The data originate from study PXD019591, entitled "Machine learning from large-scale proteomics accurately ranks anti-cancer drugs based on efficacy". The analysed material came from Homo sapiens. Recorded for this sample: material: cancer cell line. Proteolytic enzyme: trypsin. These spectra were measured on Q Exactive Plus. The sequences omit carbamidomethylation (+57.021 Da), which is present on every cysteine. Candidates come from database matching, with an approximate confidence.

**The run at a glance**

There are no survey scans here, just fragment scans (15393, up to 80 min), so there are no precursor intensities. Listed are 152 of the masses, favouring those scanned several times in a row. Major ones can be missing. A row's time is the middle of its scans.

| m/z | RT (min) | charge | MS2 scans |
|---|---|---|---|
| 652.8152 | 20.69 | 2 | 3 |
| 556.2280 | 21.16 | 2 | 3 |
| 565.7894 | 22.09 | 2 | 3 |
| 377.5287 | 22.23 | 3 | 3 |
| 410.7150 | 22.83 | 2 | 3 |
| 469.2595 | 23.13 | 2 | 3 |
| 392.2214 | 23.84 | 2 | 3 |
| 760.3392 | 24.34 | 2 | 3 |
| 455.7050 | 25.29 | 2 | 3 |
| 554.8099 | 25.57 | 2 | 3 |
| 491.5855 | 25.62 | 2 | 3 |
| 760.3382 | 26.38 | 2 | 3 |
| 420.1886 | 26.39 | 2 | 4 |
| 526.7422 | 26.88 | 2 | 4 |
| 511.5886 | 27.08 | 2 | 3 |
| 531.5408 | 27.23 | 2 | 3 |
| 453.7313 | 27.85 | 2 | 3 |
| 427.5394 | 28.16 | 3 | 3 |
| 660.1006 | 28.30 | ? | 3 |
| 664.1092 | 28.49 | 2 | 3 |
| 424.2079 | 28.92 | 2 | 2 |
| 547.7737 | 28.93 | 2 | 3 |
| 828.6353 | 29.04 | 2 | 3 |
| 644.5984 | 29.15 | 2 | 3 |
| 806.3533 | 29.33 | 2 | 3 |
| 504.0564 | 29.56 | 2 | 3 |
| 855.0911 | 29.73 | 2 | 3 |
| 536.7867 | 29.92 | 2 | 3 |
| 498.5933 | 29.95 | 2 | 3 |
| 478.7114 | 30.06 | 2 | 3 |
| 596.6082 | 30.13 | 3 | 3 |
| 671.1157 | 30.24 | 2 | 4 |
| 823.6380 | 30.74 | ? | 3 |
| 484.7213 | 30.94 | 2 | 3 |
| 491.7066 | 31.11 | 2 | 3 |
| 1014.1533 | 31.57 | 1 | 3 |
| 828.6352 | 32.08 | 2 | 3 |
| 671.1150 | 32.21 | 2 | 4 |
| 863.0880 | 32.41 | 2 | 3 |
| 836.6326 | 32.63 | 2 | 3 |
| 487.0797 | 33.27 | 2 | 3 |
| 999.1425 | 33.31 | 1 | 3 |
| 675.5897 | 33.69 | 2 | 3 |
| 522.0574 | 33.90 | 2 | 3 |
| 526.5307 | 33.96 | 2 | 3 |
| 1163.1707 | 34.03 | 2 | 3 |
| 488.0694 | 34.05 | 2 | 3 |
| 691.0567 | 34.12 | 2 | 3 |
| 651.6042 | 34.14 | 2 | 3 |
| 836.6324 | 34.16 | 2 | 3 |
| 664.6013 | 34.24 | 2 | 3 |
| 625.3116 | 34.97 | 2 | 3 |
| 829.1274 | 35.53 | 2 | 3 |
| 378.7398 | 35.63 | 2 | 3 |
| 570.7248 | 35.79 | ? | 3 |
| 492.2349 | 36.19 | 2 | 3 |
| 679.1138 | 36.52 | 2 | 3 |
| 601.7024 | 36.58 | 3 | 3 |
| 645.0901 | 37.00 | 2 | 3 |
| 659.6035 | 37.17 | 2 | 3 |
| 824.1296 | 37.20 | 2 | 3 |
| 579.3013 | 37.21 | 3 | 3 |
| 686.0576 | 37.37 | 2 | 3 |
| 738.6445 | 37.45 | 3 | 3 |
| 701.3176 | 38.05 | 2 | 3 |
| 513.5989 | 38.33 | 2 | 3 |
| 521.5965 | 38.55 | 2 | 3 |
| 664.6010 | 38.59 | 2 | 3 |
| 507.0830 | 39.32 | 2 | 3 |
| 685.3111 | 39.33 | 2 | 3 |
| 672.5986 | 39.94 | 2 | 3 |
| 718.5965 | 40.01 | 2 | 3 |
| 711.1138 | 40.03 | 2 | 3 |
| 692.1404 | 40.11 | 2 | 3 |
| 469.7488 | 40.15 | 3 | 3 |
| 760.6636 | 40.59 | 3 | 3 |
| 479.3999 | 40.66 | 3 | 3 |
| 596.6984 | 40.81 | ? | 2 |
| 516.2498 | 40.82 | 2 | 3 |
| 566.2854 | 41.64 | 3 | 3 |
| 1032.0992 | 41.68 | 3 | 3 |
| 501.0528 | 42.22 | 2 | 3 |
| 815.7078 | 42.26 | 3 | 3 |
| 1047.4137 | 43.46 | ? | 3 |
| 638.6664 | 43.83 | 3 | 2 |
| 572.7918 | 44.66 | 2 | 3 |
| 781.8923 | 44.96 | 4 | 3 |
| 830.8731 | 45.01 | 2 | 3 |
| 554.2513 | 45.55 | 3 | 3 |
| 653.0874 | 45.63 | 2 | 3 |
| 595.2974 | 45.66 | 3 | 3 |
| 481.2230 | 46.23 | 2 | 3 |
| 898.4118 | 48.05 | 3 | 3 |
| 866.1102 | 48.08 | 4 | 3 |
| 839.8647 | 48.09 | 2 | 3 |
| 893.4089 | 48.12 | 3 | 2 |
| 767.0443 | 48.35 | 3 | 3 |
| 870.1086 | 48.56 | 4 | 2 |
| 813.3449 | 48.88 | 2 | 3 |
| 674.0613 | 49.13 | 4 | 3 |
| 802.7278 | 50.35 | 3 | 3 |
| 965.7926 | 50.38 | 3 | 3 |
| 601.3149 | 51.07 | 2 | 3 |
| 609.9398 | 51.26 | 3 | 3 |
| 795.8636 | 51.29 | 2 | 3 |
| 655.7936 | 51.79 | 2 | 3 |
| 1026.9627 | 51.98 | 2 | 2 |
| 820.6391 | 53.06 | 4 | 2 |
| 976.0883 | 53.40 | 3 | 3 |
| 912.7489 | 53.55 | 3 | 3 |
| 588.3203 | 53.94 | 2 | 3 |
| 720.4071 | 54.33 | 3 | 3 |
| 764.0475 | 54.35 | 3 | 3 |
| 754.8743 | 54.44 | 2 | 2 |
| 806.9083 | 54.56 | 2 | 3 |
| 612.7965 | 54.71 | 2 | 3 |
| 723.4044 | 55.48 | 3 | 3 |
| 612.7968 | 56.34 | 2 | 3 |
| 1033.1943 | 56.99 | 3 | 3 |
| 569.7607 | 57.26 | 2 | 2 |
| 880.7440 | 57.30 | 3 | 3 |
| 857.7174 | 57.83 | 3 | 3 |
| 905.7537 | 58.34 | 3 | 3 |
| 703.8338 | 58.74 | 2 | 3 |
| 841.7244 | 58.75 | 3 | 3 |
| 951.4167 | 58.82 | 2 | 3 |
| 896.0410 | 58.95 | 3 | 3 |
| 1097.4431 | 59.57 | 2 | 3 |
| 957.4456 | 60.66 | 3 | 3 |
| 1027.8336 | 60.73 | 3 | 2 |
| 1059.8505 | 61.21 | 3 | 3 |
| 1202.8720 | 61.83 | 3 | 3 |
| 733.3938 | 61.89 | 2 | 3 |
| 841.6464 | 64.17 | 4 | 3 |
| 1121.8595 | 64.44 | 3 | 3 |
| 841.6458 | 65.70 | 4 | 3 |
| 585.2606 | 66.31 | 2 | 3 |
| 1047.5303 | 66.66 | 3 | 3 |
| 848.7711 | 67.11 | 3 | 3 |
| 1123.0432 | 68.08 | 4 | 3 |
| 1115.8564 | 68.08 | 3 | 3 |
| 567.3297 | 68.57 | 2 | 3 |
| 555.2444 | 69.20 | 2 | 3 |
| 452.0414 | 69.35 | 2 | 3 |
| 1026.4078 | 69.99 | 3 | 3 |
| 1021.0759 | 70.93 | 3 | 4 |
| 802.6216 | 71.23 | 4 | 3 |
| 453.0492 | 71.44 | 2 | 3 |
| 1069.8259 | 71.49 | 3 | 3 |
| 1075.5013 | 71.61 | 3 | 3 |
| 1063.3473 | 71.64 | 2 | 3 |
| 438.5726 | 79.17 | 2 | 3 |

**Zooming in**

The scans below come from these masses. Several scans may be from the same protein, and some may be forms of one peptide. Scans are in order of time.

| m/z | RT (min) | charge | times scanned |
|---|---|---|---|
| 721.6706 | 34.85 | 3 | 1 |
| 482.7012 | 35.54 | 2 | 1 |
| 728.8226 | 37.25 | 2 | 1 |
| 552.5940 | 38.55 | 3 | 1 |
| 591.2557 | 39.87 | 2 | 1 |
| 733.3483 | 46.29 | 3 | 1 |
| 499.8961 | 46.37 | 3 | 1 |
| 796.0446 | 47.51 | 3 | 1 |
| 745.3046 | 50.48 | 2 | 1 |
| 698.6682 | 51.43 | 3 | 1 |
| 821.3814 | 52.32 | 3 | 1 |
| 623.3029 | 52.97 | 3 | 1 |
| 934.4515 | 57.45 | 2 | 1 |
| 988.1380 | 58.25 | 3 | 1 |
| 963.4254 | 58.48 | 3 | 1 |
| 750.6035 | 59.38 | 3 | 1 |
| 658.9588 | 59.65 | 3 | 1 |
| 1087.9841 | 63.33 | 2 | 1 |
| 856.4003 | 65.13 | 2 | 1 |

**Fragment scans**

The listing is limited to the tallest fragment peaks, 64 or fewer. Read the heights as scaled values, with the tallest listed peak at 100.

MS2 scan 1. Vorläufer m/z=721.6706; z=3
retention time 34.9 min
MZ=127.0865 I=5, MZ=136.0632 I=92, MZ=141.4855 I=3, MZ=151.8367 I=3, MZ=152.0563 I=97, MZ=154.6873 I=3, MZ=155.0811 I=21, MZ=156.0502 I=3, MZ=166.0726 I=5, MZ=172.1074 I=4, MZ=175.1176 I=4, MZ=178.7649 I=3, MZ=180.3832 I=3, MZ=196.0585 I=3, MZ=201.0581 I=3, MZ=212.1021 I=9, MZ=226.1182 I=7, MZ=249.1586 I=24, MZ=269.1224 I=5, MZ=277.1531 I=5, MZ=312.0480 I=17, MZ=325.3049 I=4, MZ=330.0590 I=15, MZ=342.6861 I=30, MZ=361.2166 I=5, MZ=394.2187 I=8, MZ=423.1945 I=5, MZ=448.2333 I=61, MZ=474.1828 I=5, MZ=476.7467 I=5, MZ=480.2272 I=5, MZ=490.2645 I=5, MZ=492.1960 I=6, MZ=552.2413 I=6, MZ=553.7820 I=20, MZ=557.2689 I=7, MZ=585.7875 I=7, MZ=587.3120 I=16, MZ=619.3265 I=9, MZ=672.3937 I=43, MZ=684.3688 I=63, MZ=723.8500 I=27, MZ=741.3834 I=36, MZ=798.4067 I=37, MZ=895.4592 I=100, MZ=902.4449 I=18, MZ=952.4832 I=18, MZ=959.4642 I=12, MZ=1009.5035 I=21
Rank 1: S[Phospho]PARPQPGEGPGGPGGPPEVSR
Reliability: very high
Source protein: Pleckstrin homology domain-containing family A member 4 (PLEKHA4, Q9H4M7)
Identified fragments: y1 = 175.1176; y3 = 361.2166; y4 = 490.2645; y5 = 587.3120; y6 = 684.3688; y6^2+ = 342.6861; y7 = 741.3834; y8 = 798.4067; y9 = 895.4592; y9^2+ = 448.2333; y10 = 952.4832; y10^2+ = 476.7467; y11 = 1009.5035; y12^2+ = 553.7820; y16^2+ = 723.8500; b4 = 492.1960; y3-18^2+ = 172.1074; b4-98 = 394.2187; b4-18 = 474.1828; b6-98 = 619.3265; b9-98 = 902.4449; b10-98 = 959.4642; b12-98^2+ = 557.2689; b13-98^2+ = 585.7875; internal PG-28 = 127.0865; internal PG = 155.0811; internal GPG = 212.1021; internal PQ = 226.1182; internal GPGG = 269.1224; internal PGGPGG = 423.1945

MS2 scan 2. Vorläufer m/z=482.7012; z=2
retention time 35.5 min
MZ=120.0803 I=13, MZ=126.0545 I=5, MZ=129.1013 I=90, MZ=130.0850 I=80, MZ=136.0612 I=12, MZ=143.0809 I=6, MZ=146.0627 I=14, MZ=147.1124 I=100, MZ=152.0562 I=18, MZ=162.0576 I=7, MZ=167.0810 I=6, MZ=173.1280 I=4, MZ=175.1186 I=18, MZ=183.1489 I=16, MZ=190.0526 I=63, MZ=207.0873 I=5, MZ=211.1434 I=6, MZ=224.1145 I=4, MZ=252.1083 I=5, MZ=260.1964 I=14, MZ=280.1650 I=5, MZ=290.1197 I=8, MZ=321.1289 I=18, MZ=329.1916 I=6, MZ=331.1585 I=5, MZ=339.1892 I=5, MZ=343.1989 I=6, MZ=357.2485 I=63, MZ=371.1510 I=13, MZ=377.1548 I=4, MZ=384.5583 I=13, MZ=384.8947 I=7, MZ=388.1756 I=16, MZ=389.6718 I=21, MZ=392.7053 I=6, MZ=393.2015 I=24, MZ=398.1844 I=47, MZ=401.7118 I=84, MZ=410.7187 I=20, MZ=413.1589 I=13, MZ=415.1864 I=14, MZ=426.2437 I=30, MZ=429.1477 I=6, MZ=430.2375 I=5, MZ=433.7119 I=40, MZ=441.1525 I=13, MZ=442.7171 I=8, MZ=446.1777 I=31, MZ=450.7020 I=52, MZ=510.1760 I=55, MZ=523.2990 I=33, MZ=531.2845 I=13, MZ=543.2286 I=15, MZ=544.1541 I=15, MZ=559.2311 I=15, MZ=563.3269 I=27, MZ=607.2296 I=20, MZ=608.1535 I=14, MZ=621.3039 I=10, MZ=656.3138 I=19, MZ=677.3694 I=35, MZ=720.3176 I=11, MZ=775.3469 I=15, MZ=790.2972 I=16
Rank 1: [Acetyl]-M[Oxidation]NHS[Phospho]PLK
Reliability: very high
Source protein: Plakophilin-1 (PKP1, Q13835)
Identified fragments: y1 = 147.1124; y2 = 260.1964; y3 = 357.2485; y5^2+ = 331.1585; y6 = 775.3469; y6^2+ = 388.1756; b1 = 190.0526; b3 = 441.1525; b4 = 608.1535; y1-18 = 129.1013; y1-17 = 130.0850; y5-98 = 563.3269; y6-98 = 677.3694; y6-98^2+ = 339.1892; b3-64 = 377.1548; b4-98 = 510.1760; b4-64 = 544.1541; b5-98 = 607.2296; b6-98 = 720.3176; a1 = 162.0576; a3 = 413.1589; parent-98^2+ = 433.7119; parent-64^2+ = 450.7020; internal PL-28 = 183.1489; internal PL = 211.1434; internal NH-28 = 224.1145; internal NH = 252.1083

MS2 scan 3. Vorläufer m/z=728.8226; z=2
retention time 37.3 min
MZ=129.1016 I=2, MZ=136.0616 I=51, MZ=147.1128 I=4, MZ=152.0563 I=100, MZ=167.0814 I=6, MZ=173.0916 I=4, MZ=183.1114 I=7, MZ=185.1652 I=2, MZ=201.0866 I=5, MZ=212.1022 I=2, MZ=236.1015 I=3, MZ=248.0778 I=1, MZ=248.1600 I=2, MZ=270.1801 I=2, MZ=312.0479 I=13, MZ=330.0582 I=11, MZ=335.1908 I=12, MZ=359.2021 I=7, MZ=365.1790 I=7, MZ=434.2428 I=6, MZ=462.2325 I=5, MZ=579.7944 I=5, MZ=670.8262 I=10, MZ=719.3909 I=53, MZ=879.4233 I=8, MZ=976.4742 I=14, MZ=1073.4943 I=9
Rank 1: EALS[Phospho]PCPSTVSTK
Reliability: very high
Source protein: Calmodulin-regulated spectrin-associated protein 2 (CAMSAP2, Q08AD1)
Identified fragments: y1 = 147.1128; y2 = 248.1600; y3 = 335.1908; y7 = 719.3909; y8 = 879.4233; y9 = 976.4742; b2 = 201.0866; y1-18 = 129.1016; y11-98^2+ = 579.7944; a2 = 173.0916

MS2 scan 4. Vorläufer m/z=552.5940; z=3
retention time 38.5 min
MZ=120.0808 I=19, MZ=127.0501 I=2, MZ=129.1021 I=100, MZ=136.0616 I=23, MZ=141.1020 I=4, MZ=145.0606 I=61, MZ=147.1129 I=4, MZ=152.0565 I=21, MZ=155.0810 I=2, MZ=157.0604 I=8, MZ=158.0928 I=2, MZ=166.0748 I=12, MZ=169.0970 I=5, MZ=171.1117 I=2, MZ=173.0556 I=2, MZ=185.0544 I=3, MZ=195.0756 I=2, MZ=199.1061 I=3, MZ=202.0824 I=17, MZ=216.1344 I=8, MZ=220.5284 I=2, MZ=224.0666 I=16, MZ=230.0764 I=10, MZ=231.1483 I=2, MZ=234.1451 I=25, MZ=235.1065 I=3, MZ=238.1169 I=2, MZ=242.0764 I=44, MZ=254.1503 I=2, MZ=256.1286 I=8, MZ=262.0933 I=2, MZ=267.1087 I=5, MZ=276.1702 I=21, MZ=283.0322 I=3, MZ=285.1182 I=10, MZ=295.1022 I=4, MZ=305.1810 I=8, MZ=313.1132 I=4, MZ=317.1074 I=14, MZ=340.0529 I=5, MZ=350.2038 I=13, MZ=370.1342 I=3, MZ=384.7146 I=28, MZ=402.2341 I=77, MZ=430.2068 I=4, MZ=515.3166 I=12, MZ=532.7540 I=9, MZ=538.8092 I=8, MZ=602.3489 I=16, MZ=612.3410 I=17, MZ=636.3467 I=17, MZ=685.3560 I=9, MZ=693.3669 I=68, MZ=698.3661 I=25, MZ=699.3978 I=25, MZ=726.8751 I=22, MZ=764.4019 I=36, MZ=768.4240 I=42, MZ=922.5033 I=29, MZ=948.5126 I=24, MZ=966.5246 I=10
Rank 1: SGGDFKPTS[Phospho]PSLPASK
Reliability: very high
Source protein: Sickle tail protein homolog (KIAA1217, Q5T5P2)
Identified fragments: y1 = 147.1129; y2 = 234.1451; y3 = 305.1810; y4 = 402.2341; y5 = 515.3166; y6 = 602.3489; y7 = 699.3978; y7^2+ = 350.2038; y10^2+ = 532.7540; b2 = 145.0606; b3 = 202.0824; b4 = 317.1074; y1-18 = 129.1021; y2-18 = 216.1344; y8-98 = 768.4240; y8-98^2+ = 384.7146; y10-98 = 966.5246; b2-18 = 127.0501; internal GGD = 230.0764; internal PAS-18 = 238.1169; internal PAS = 256.1286; Imm-F = 120.0808

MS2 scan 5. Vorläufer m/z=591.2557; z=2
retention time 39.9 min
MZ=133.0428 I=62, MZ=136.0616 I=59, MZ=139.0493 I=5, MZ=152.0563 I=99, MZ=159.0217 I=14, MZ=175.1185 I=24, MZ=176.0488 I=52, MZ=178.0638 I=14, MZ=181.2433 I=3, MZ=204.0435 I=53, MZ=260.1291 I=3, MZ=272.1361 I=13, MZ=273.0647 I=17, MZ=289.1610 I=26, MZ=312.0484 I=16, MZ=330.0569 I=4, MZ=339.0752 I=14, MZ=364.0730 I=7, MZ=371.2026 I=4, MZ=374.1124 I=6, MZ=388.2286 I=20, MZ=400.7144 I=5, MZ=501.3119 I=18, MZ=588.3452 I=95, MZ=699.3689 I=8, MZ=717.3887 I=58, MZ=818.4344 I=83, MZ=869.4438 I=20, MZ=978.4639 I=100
Rank 1: unknown

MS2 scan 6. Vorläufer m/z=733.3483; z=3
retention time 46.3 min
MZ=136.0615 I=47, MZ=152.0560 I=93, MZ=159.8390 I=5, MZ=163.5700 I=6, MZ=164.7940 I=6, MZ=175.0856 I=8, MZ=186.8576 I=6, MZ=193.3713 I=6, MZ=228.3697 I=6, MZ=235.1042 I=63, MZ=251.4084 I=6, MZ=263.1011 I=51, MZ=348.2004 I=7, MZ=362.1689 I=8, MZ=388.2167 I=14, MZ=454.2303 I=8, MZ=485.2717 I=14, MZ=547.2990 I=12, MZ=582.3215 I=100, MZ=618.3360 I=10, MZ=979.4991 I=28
Rank 1: DFVAPHLAQPTGSQS[Phospho]PPPGSK
Reliability: moderate
Alternatives: DFVAPHLAQPTGS[Phospho]QSPPPGSK - very low; DFVAPHLAQPT[Phospho]GSQSPPPGSK - very low
The peaks do not settle the modification site.
Source protein: FAST kinase domain-containing protein 4 (TBRG4, Q969Z0)
Identified fragments (best match): y4 = 388.2167; y5 = 485.2717; y6 = 582.3215; b2 = 263.1011; b3 = 362.1689; b9 = 979.4991; a2 = 235.1042; internal PHL = 348.2004; internal PHLAQ = 547.2990

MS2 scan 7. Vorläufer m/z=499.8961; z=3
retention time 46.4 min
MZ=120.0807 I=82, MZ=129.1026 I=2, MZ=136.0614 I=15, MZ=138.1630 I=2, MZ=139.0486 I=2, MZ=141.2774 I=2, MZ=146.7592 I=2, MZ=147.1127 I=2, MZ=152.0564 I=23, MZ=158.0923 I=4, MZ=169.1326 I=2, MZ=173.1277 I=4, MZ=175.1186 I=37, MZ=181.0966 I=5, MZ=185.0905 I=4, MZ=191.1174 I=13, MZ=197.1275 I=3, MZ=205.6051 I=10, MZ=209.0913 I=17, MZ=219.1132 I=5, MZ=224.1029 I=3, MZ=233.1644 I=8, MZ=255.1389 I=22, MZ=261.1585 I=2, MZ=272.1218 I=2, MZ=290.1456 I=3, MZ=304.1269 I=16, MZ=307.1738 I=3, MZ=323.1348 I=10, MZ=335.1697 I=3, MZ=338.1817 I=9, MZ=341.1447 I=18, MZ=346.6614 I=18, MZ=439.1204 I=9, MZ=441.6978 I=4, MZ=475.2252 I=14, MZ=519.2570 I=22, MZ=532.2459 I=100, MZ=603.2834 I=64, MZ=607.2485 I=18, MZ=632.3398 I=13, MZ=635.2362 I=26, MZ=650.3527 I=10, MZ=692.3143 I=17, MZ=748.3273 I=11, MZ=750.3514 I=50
Rank 1: PSSS[Phospho]PVIFAGGQDR
Reliability: high
Alternatives: PSS[Phospho]SPVIFAGGQDR - very low
The peaks do not settle the modification site.
Source protein: Poly(rC)-binding protein 2 (PCBP2, Q15366)
Identified fragments (best match): y1 = 175.1186; y2 = 290.1456; y4 = 475.2252; y5 = 532.2459; y6 = 603.2834; y7 = 750.3514; b2 = 185.0905; b3 = 272.1218; b4 = 439.1204; b6 = 635.2362; b7 = 748.3273; y1-17 = 158.0923; b4-98 = 341.1447; b7-98 = 650.3527; a6 = 607.2485; internal PV-28 = 169.1326; internal FA-28 = 191.1174; internal PV = 197.1275; internal FA = 219.1132; internal IF-28 = 233.1644; internal IF = 261.1585; Imm-F = 120.0807

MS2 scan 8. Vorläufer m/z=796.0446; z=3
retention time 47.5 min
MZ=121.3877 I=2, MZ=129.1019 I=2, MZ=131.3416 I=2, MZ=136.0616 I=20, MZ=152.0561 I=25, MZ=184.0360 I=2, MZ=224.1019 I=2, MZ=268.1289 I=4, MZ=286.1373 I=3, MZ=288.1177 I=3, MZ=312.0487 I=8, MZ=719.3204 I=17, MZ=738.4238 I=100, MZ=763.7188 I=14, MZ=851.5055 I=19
Rank 1: SPTM[Oxidation]EQAVQTAS[Phospho]AHLPAPAAVGR
Reliability: very low
Alternatives: S[Phospho]PTM[Oxidation]EQAVQTASAHLPAPAAVGR - very low; SPTM[Oxidation]EQAVQT[Phospho]ASAHLPAPAAVGR - very low
The peaks do not settle the modification site.
Source protein: Protein LSM14 homolog A (LSM14A, Q8ND56), if the peptide is right
Identified fragments (best match): y8 = 738.4238; y9 = 851.5055; b3 = 286.1373; b3-18 = 268.1289; b14-98^2+ = 719.3204

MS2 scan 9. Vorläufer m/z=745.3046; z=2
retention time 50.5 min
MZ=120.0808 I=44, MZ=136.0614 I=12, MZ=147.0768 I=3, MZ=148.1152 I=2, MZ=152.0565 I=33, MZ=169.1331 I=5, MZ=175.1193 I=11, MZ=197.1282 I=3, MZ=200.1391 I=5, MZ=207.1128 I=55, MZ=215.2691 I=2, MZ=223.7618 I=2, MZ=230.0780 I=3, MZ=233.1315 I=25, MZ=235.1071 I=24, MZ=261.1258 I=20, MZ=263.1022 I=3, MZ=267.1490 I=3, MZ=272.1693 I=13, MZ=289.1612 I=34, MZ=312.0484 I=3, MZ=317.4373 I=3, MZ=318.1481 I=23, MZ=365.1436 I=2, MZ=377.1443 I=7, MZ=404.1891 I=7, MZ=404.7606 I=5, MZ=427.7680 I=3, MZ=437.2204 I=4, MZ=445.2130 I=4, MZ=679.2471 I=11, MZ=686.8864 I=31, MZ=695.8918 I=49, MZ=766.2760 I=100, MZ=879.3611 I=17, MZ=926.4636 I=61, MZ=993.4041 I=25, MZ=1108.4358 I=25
Rank 1: SFFDNISCDDNR
Reliability: very high
Source protein: Protein LSM14 homolog A (LSM14A, Q8ND56)
Identified fragments: y1 = 175.1193; y2 = 289.1612; y3 = 404.1891; y5 = 679.2471; y6 = 766.2760; y7 = 879.3611; y8 = 993.4041; y9 = 1108.4358; b2 = 235.1071; a2 = 207.1128; internal DN = 230.0780; internal FD = 263.1022; internal FDN = 377.1443; Imm-F = 120.0808

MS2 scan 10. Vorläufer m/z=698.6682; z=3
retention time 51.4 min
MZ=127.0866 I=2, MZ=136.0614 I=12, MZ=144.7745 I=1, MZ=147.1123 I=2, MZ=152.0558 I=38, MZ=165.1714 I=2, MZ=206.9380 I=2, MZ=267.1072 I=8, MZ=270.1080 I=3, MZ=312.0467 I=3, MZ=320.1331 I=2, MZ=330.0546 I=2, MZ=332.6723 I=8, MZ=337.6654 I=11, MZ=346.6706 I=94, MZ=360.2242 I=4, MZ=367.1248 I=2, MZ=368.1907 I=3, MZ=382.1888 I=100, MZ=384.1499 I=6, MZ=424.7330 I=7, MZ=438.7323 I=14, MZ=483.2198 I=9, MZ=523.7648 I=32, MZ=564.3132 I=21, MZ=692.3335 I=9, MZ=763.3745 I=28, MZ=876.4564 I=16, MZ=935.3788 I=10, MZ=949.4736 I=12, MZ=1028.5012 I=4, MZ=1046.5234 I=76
Rank 1: unassigned

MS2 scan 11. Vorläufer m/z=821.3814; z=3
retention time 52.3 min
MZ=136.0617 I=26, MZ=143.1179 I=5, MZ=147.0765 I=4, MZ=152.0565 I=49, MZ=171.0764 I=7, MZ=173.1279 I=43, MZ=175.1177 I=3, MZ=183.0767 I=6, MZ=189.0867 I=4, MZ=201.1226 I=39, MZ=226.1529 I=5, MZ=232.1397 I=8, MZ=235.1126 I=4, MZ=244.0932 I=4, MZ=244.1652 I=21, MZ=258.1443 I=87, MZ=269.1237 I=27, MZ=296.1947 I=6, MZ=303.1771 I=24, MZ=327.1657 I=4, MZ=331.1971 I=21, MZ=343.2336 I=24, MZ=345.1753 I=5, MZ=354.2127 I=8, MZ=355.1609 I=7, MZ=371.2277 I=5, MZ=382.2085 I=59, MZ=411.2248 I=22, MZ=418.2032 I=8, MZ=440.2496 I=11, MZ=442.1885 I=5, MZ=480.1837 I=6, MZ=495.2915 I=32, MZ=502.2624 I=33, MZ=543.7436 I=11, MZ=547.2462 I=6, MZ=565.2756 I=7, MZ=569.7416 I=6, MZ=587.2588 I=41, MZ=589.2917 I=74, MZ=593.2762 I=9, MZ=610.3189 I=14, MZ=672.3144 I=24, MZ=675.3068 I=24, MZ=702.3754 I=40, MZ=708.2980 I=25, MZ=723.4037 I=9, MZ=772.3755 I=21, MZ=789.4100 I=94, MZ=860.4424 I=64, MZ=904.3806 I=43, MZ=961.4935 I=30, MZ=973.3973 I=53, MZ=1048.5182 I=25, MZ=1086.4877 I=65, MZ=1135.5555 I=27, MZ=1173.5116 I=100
Rank 1: AQS[Phospho]LIDLGSSSSTSSTASLSGNSPK
Reliability: very high
Source protein: Intersectin-2 (ITSN2, Q9NZM3)
Identified fragments: y2 = 244.1652; y3 = 331.1971; y5 = 502.2624; y6 = 589.2917; y7 = 702.3754; y8 = 789.4100; y9 = 860.4424; y10 = 961.4935; y11 = 1048.5182; y12 = 1135.5555; b4 = 480.1837; b5 = 593.2762; b6 = 708.2980; y2-18 = 226.1529; y8-17 = 772.3755; b2-17 = 183.0767; b3-98 = 269.1237; b4-98 = 382.2085; b5-98 = 495.2915; b6-98 = 610.3189; b7-98 = 723.4037; a5 = 565.2756; internal ST-18 = 171.0764; internal SL-28 = 173.1279; internal ST = 189.0867; internal SL = 201.1226; internal LGS = 258.1443; internal LGSS = 345.1753

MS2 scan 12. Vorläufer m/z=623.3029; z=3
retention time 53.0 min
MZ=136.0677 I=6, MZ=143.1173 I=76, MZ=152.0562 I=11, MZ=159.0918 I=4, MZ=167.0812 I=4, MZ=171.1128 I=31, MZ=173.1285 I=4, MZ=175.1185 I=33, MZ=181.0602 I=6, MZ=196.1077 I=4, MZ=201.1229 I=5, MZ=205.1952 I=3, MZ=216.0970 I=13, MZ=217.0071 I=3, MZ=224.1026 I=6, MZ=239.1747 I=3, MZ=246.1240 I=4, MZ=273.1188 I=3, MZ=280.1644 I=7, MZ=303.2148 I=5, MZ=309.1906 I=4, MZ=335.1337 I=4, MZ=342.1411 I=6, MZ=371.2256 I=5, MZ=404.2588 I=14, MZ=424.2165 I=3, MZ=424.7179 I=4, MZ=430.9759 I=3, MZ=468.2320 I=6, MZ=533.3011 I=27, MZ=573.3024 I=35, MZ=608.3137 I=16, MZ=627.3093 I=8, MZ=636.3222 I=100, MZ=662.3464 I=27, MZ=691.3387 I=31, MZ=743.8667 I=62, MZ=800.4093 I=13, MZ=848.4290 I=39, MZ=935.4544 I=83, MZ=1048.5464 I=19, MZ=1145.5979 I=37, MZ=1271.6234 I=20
Rank 1: GLLSQGS[Phospho]PLSWEETKR
Reliability: very high
Source protein: Glutamate--cysteine ligase catalytic subunit (GCLC, P48506)
Identified fragments: y1 = 175.1185; y2 = 303.2148; y3 = 404.2588; y4 = 533.3011; y5 = 662.3464; y6 = 848.4290; y6^2+ = 424.7179; y7 = 935.4544; y7^2+ = 468.2320; y8 = 1048.5464; y9 = 1145.5979; y9^2+ = 573.3024; b2 = 171.1128; b4 = 371.2256; y11-98 = 1271.6234; y11-98^2+ = 636.3222; y13-98^2+ = 743.8667; y14-98^2+ = 800.4093; a2 = 143.1173; internal LS-28 = 173.1285; internal LS = 201.1229; internal SQ = 216.0970; internal SQG = 273.1188; Imm-W = 159.0918

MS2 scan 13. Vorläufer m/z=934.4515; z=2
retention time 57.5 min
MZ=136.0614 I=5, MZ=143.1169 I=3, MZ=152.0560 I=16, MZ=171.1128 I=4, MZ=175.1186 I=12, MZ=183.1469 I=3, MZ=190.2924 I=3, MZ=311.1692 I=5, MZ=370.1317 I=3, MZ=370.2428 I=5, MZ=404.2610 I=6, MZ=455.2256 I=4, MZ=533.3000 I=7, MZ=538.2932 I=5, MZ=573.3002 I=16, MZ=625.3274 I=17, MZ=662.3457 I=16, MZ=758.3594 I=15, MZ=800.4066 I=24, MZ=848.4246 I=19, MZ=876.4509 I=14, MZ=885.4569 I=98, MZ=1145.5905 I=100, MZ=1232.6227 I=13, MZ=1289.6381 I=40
Same neutral mass as scan 12, at another charge, but 4 min later. A modification may sit on another residue here, which would move the fragments between the two sites. Shared peaks include that scan's b2, y1, y3, y4, y5, y6, y9 and y9^2+.
Rank 1: GLLS[Phospho]QGSPLSWEETKR
Reliability: very high
Source protein: Glutamate--cysteine ligase catalytic subunit (GCLC, P48506)
Identified fragments: y1 = 175.1186; y3 = 404.2610; y4 = 533.3000; y5 = 662.3457; y6 = 848.4246; y9 = 1145.5905; y9^2+ = 573.3002; y10 = 1232.6227; y11 = 1289.6381; b2 = 171.1128; y14-98^2+ = 800.4066; b6-98 = 538.2932; b7-98 = 625.3274; a2 = 143.1169; parent-98^2+ = 885.4569

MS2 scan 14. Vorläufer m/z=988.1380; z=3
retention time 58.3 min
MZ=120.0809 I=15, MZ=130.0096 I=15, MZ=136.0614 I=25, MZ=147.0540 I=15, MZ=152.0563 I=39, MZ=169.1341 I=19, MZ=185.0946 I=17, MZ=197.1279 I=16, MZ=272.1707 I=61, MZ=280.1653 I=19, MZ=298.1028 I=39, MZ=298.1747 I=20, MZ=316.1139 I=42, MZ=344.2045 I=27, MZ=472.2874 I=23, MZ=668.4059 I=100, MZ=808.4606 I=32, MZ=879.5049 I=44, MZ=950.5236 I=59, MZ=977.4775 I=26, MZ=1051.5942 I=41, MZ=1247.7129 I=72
Rank 1: EADLPMTAASHSSAFTPVTAAAS[Phospho]PVSLPR
Reliability: high
Source protein: DDB1- and CUL4-associated factor 1 (DCAF1, Q9Y4B6)
Identified fragments: y2 = 272.1707; y4 = 472.2874; y6 = 668.4059; y9 = 977.4775; b3 = 316.1139; y8-98 = 808.4606; y9-98 = 879.5049; y11-98 = 1051.5942; y13-98 = 1247.7129; b3-18 = 298.1028; internal PV-28 = 169.1341; internal PV = 197.1279; internal TPV-18 = 280.1653; internal TPV = 298.1747; Imm-F = 120.0809

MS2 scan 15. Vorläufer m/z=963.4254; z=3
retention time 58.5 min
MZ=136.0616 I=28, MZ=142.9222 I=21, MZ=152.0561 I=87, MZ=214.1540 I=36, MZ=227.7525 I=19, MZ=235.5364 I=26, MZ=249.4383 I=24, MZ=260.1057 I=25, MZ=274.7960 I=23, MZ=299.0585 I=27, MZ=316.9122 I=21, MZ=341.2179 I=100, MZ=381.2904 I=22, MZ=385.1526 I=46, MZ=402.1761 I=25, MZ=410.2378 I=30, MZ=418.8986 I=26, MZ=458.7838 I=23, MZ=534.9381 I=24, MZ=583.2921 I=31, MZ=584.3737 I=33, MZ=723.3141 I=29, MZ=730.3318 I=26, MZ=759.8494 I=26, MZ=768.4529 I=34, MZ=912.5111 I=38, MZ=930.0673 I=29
Rank 1: MQNN[Deamidated]SSPSISPNTSFT[Phospho]SDGSPSPLGGIK
Reliability: very low
Alternatives: MQN[Deamidated]NSSPSISPNTSFT[Phospho]SDGSPSPLGGIK - very low; MQNNSSPSISPN[Deamidated]TSFT[Phospho]SDGSPSPLGGIK - very low
Source protein: 5'-3' exoribonuclease 2 (XRN2, Q9H0D6), if the peptide is right
Identified fragments (best match): y6 = 584.3737; y8 = 768.4529; y10 = 912.5111; b2 = 260.1057

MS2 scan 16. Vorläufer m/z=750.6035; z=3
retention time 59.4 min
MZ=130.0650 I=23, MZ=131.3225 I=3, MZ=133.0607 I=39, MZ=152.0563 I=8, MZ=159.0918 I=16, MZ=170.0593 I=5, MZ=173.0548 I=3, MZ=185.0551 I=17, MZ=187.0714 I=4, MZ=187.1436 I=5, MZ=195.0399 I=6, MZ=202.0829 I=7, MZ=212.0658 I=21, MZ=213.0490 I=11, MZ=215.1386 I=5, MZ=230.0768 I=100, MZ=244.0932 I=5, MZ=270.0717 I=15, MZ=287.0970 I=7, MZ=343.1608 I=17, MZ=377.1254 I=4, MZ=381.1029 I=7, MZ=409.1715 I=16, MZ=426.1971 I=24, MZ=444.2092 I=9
Rank 1: none found

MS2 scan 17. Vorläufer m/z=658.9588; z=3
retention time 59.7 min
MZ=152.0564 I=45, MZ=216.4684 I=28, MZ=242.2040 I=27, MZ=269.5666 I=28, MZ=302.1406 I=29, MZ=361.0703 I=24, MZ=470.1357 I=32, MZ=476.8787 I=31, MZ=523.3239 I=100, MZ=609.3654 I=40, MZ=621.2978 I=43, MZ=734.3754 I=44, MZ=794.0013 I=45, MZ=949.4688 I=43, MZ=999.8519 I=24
Rank 1: SCSS[Phospho]PAVSAVSQLPLS[Phospho]PK
Reliability: very low
Alternatives: S[Phospho]CSSPAVSAVSQLPLS[Phospho]PK - very low; SCSSPAVS[Phospho]AVSQLPLS[Phospho]PK - very low; SCS[Phospho]SPAVSAVSQLPLS[Phospho]PK - very low
The peaks do not settle the modification site.
Source protein: Little elongation complex subunit 1 (ICE1, Q9Y2F5), if the peptide is right
Identified fragments (best match): y5 = 621.2978; y6 = 734.3754; y8 = 949.4688; y5-98 = 523.3239

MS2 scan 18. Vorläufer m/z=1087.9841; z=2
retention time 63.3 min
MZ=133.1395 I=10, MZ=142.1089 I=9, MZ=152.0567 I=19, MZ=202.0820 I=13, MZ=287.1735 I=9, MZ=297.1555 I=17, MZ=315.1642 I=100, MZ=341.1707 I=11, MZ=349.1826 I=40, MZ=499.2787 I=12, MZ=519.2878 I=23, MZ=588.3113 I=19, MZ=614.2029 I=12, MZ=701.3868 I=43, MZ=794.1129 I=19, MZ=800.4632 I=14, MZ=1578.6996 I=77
Rank 1: NSLLAGGDDDTMSVIS[Phospho]GISSR
Reliability: high
Source protein: Cohesin subunit SA-2 (STAG2, Q8N3U4)
Identified fragments: y3 = 349.1826; y5 = 519.2878; b2 = 202.0820; b3 = 315.1642; y6-98 = 588.3113; y7-98 = 701.3868; y8-98 = 800.4632; y16-98 = 1578.6996; b3-18 = 297.1555; a3 = 287.1735

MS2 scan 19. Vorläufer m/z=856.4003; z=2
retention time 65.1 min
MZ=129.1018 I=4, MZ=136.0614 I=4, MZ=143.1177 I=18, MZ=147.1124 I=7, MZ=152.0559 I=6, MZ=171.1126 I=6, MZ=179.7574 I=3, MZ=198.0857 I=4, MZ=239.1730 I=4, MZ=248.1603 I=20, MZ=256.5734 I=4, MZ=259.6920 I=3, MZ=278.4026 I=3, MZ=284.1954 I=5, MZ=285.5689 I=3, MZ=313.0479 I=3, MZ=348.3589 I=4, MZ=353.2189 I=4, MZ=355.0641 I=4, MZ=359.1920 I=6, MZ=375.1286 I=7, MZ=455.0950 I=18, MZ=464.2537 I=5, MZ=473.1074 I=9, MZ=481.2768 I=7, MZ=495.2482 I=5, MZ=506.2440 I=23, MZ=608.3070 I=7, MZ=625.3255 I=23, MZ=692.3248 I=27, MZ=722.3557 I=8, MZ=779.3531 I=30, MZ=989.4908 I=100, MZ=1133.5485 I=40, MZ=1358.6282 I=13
Compared with scan 12, this peptide measures about 156.10 Da lighter. Shared peaks include that scan's b2. Moved by the same mass: that scan's y2 to 147.1124 (y1 here), y3 to 248.1603 (y2 here), y5 to 506.2440 (y4 here), y6 to 692.3248 (y5 here), y7 to 779.3531 (y6 here).
Rank 1: GLLS[Phospho]QGSPLSWEETK
Reliability: very high
Source protein: Glutamate--cysteine ligase catalytic subunit (GCLC, P48506)
Identified fragments: y1 = 147.1124; y2 = 248.1603; y4 = 506.2440; y5 = 692.3248; y6 = 779.3531; y8 = 989.4908; y8^2+ = 495.2482; y10 = 1133.5485; b2 = 171.1126; b3 = 284.1954; y1-18 = 129.1018; y3-18 = 359.1920; y13-98^2+ = 722.3557; b4-98 = 353.2189; b5-98 = 481.2768; b7-98 = 625.3255; a2 = 143.1177

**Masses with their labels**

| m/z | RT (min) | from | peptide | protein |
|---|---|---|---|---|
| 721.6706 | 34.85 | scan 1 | S[Phospho]PARPQPGEGPGGPGGPPEVSR | PLEKHA4 |
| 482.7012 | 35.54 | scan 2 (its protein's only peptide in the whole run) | [Acetyl]-M[Oxidation]NHS[Phospho]PLK | PKP1 (rests on one peptide) |
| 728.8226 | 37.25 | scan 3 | EALS[Phospho]PCPSTVSTK | CAMSAP2 |
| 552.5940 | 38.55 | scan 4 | SGGDFKPTS[Phospho]PSLPASK | KIAA1217 |
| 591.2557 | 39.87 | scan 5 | no label | - |
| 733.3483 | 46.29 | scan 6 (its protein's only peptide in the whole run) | DFVAPHLAQPTGSQS[Phospho]PPPGSK (site uncertain) | TBRG4 (rests on one peptide) |
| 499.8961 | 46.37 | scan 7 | PSSS[Phospho]PVIFAGGQDR (site uncertain) | PCBP2 |
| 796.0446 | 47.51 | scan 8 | SPTM[Oxidation]EQAVQTAS[Phospho]AHLPAPAAVGR (only a guess) | LSM14A, if the peptide is right |
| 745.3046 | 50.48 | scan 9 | SFFDNISCDDNR | LSM14A |
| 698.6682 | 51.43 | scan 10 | no label | - |
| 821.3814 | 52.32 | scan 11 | AQS[Phospho]LIDLGSSSSTSSTASLSGNSPK | ITSN2 |
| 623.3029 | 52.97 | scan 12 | GLLSQGS[Phospho]PLSWEETKR | GCLC |
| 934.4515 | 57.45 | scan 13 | GLLS[Phospho]QGSPLSWEETKR | GCLC |
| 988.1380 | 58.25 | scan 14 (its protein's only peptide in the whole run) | EADLPMTAASHSSAFTPVTAAAS[Phospho]PVSLPR | DCAF1 (rests on one peptide) |
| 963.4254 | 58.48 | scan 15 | MQNN[Deamidated]SSPSISPNTSFT[Phospho]SDGSPSPLGGIK (only a guess) | XRN2, if the peptide is right |
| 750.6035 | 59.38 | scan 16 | no label | - |
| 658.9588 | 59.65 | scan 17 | SCSS[Phospho]PAVSAVSQLPLS[Phospho]PK (only a guess) | ICE1, if the peptide is right |
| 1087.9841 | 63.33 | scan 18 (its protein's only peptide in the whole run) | NSLLAGGDDDTMSVIS[Phospho]GISSR | STAG2 (rests on one peptide) |
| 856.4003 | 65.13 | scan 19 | GLLS[Phospho]QGSPLSWEETK | GCLC |

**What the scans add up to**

- Scans 12, 13 and 19: 2 peptides of Glutamate--cysteine ligase catalytic subunit (GCLC, P48506). These scans cover residues 2-17 of its 637 residues.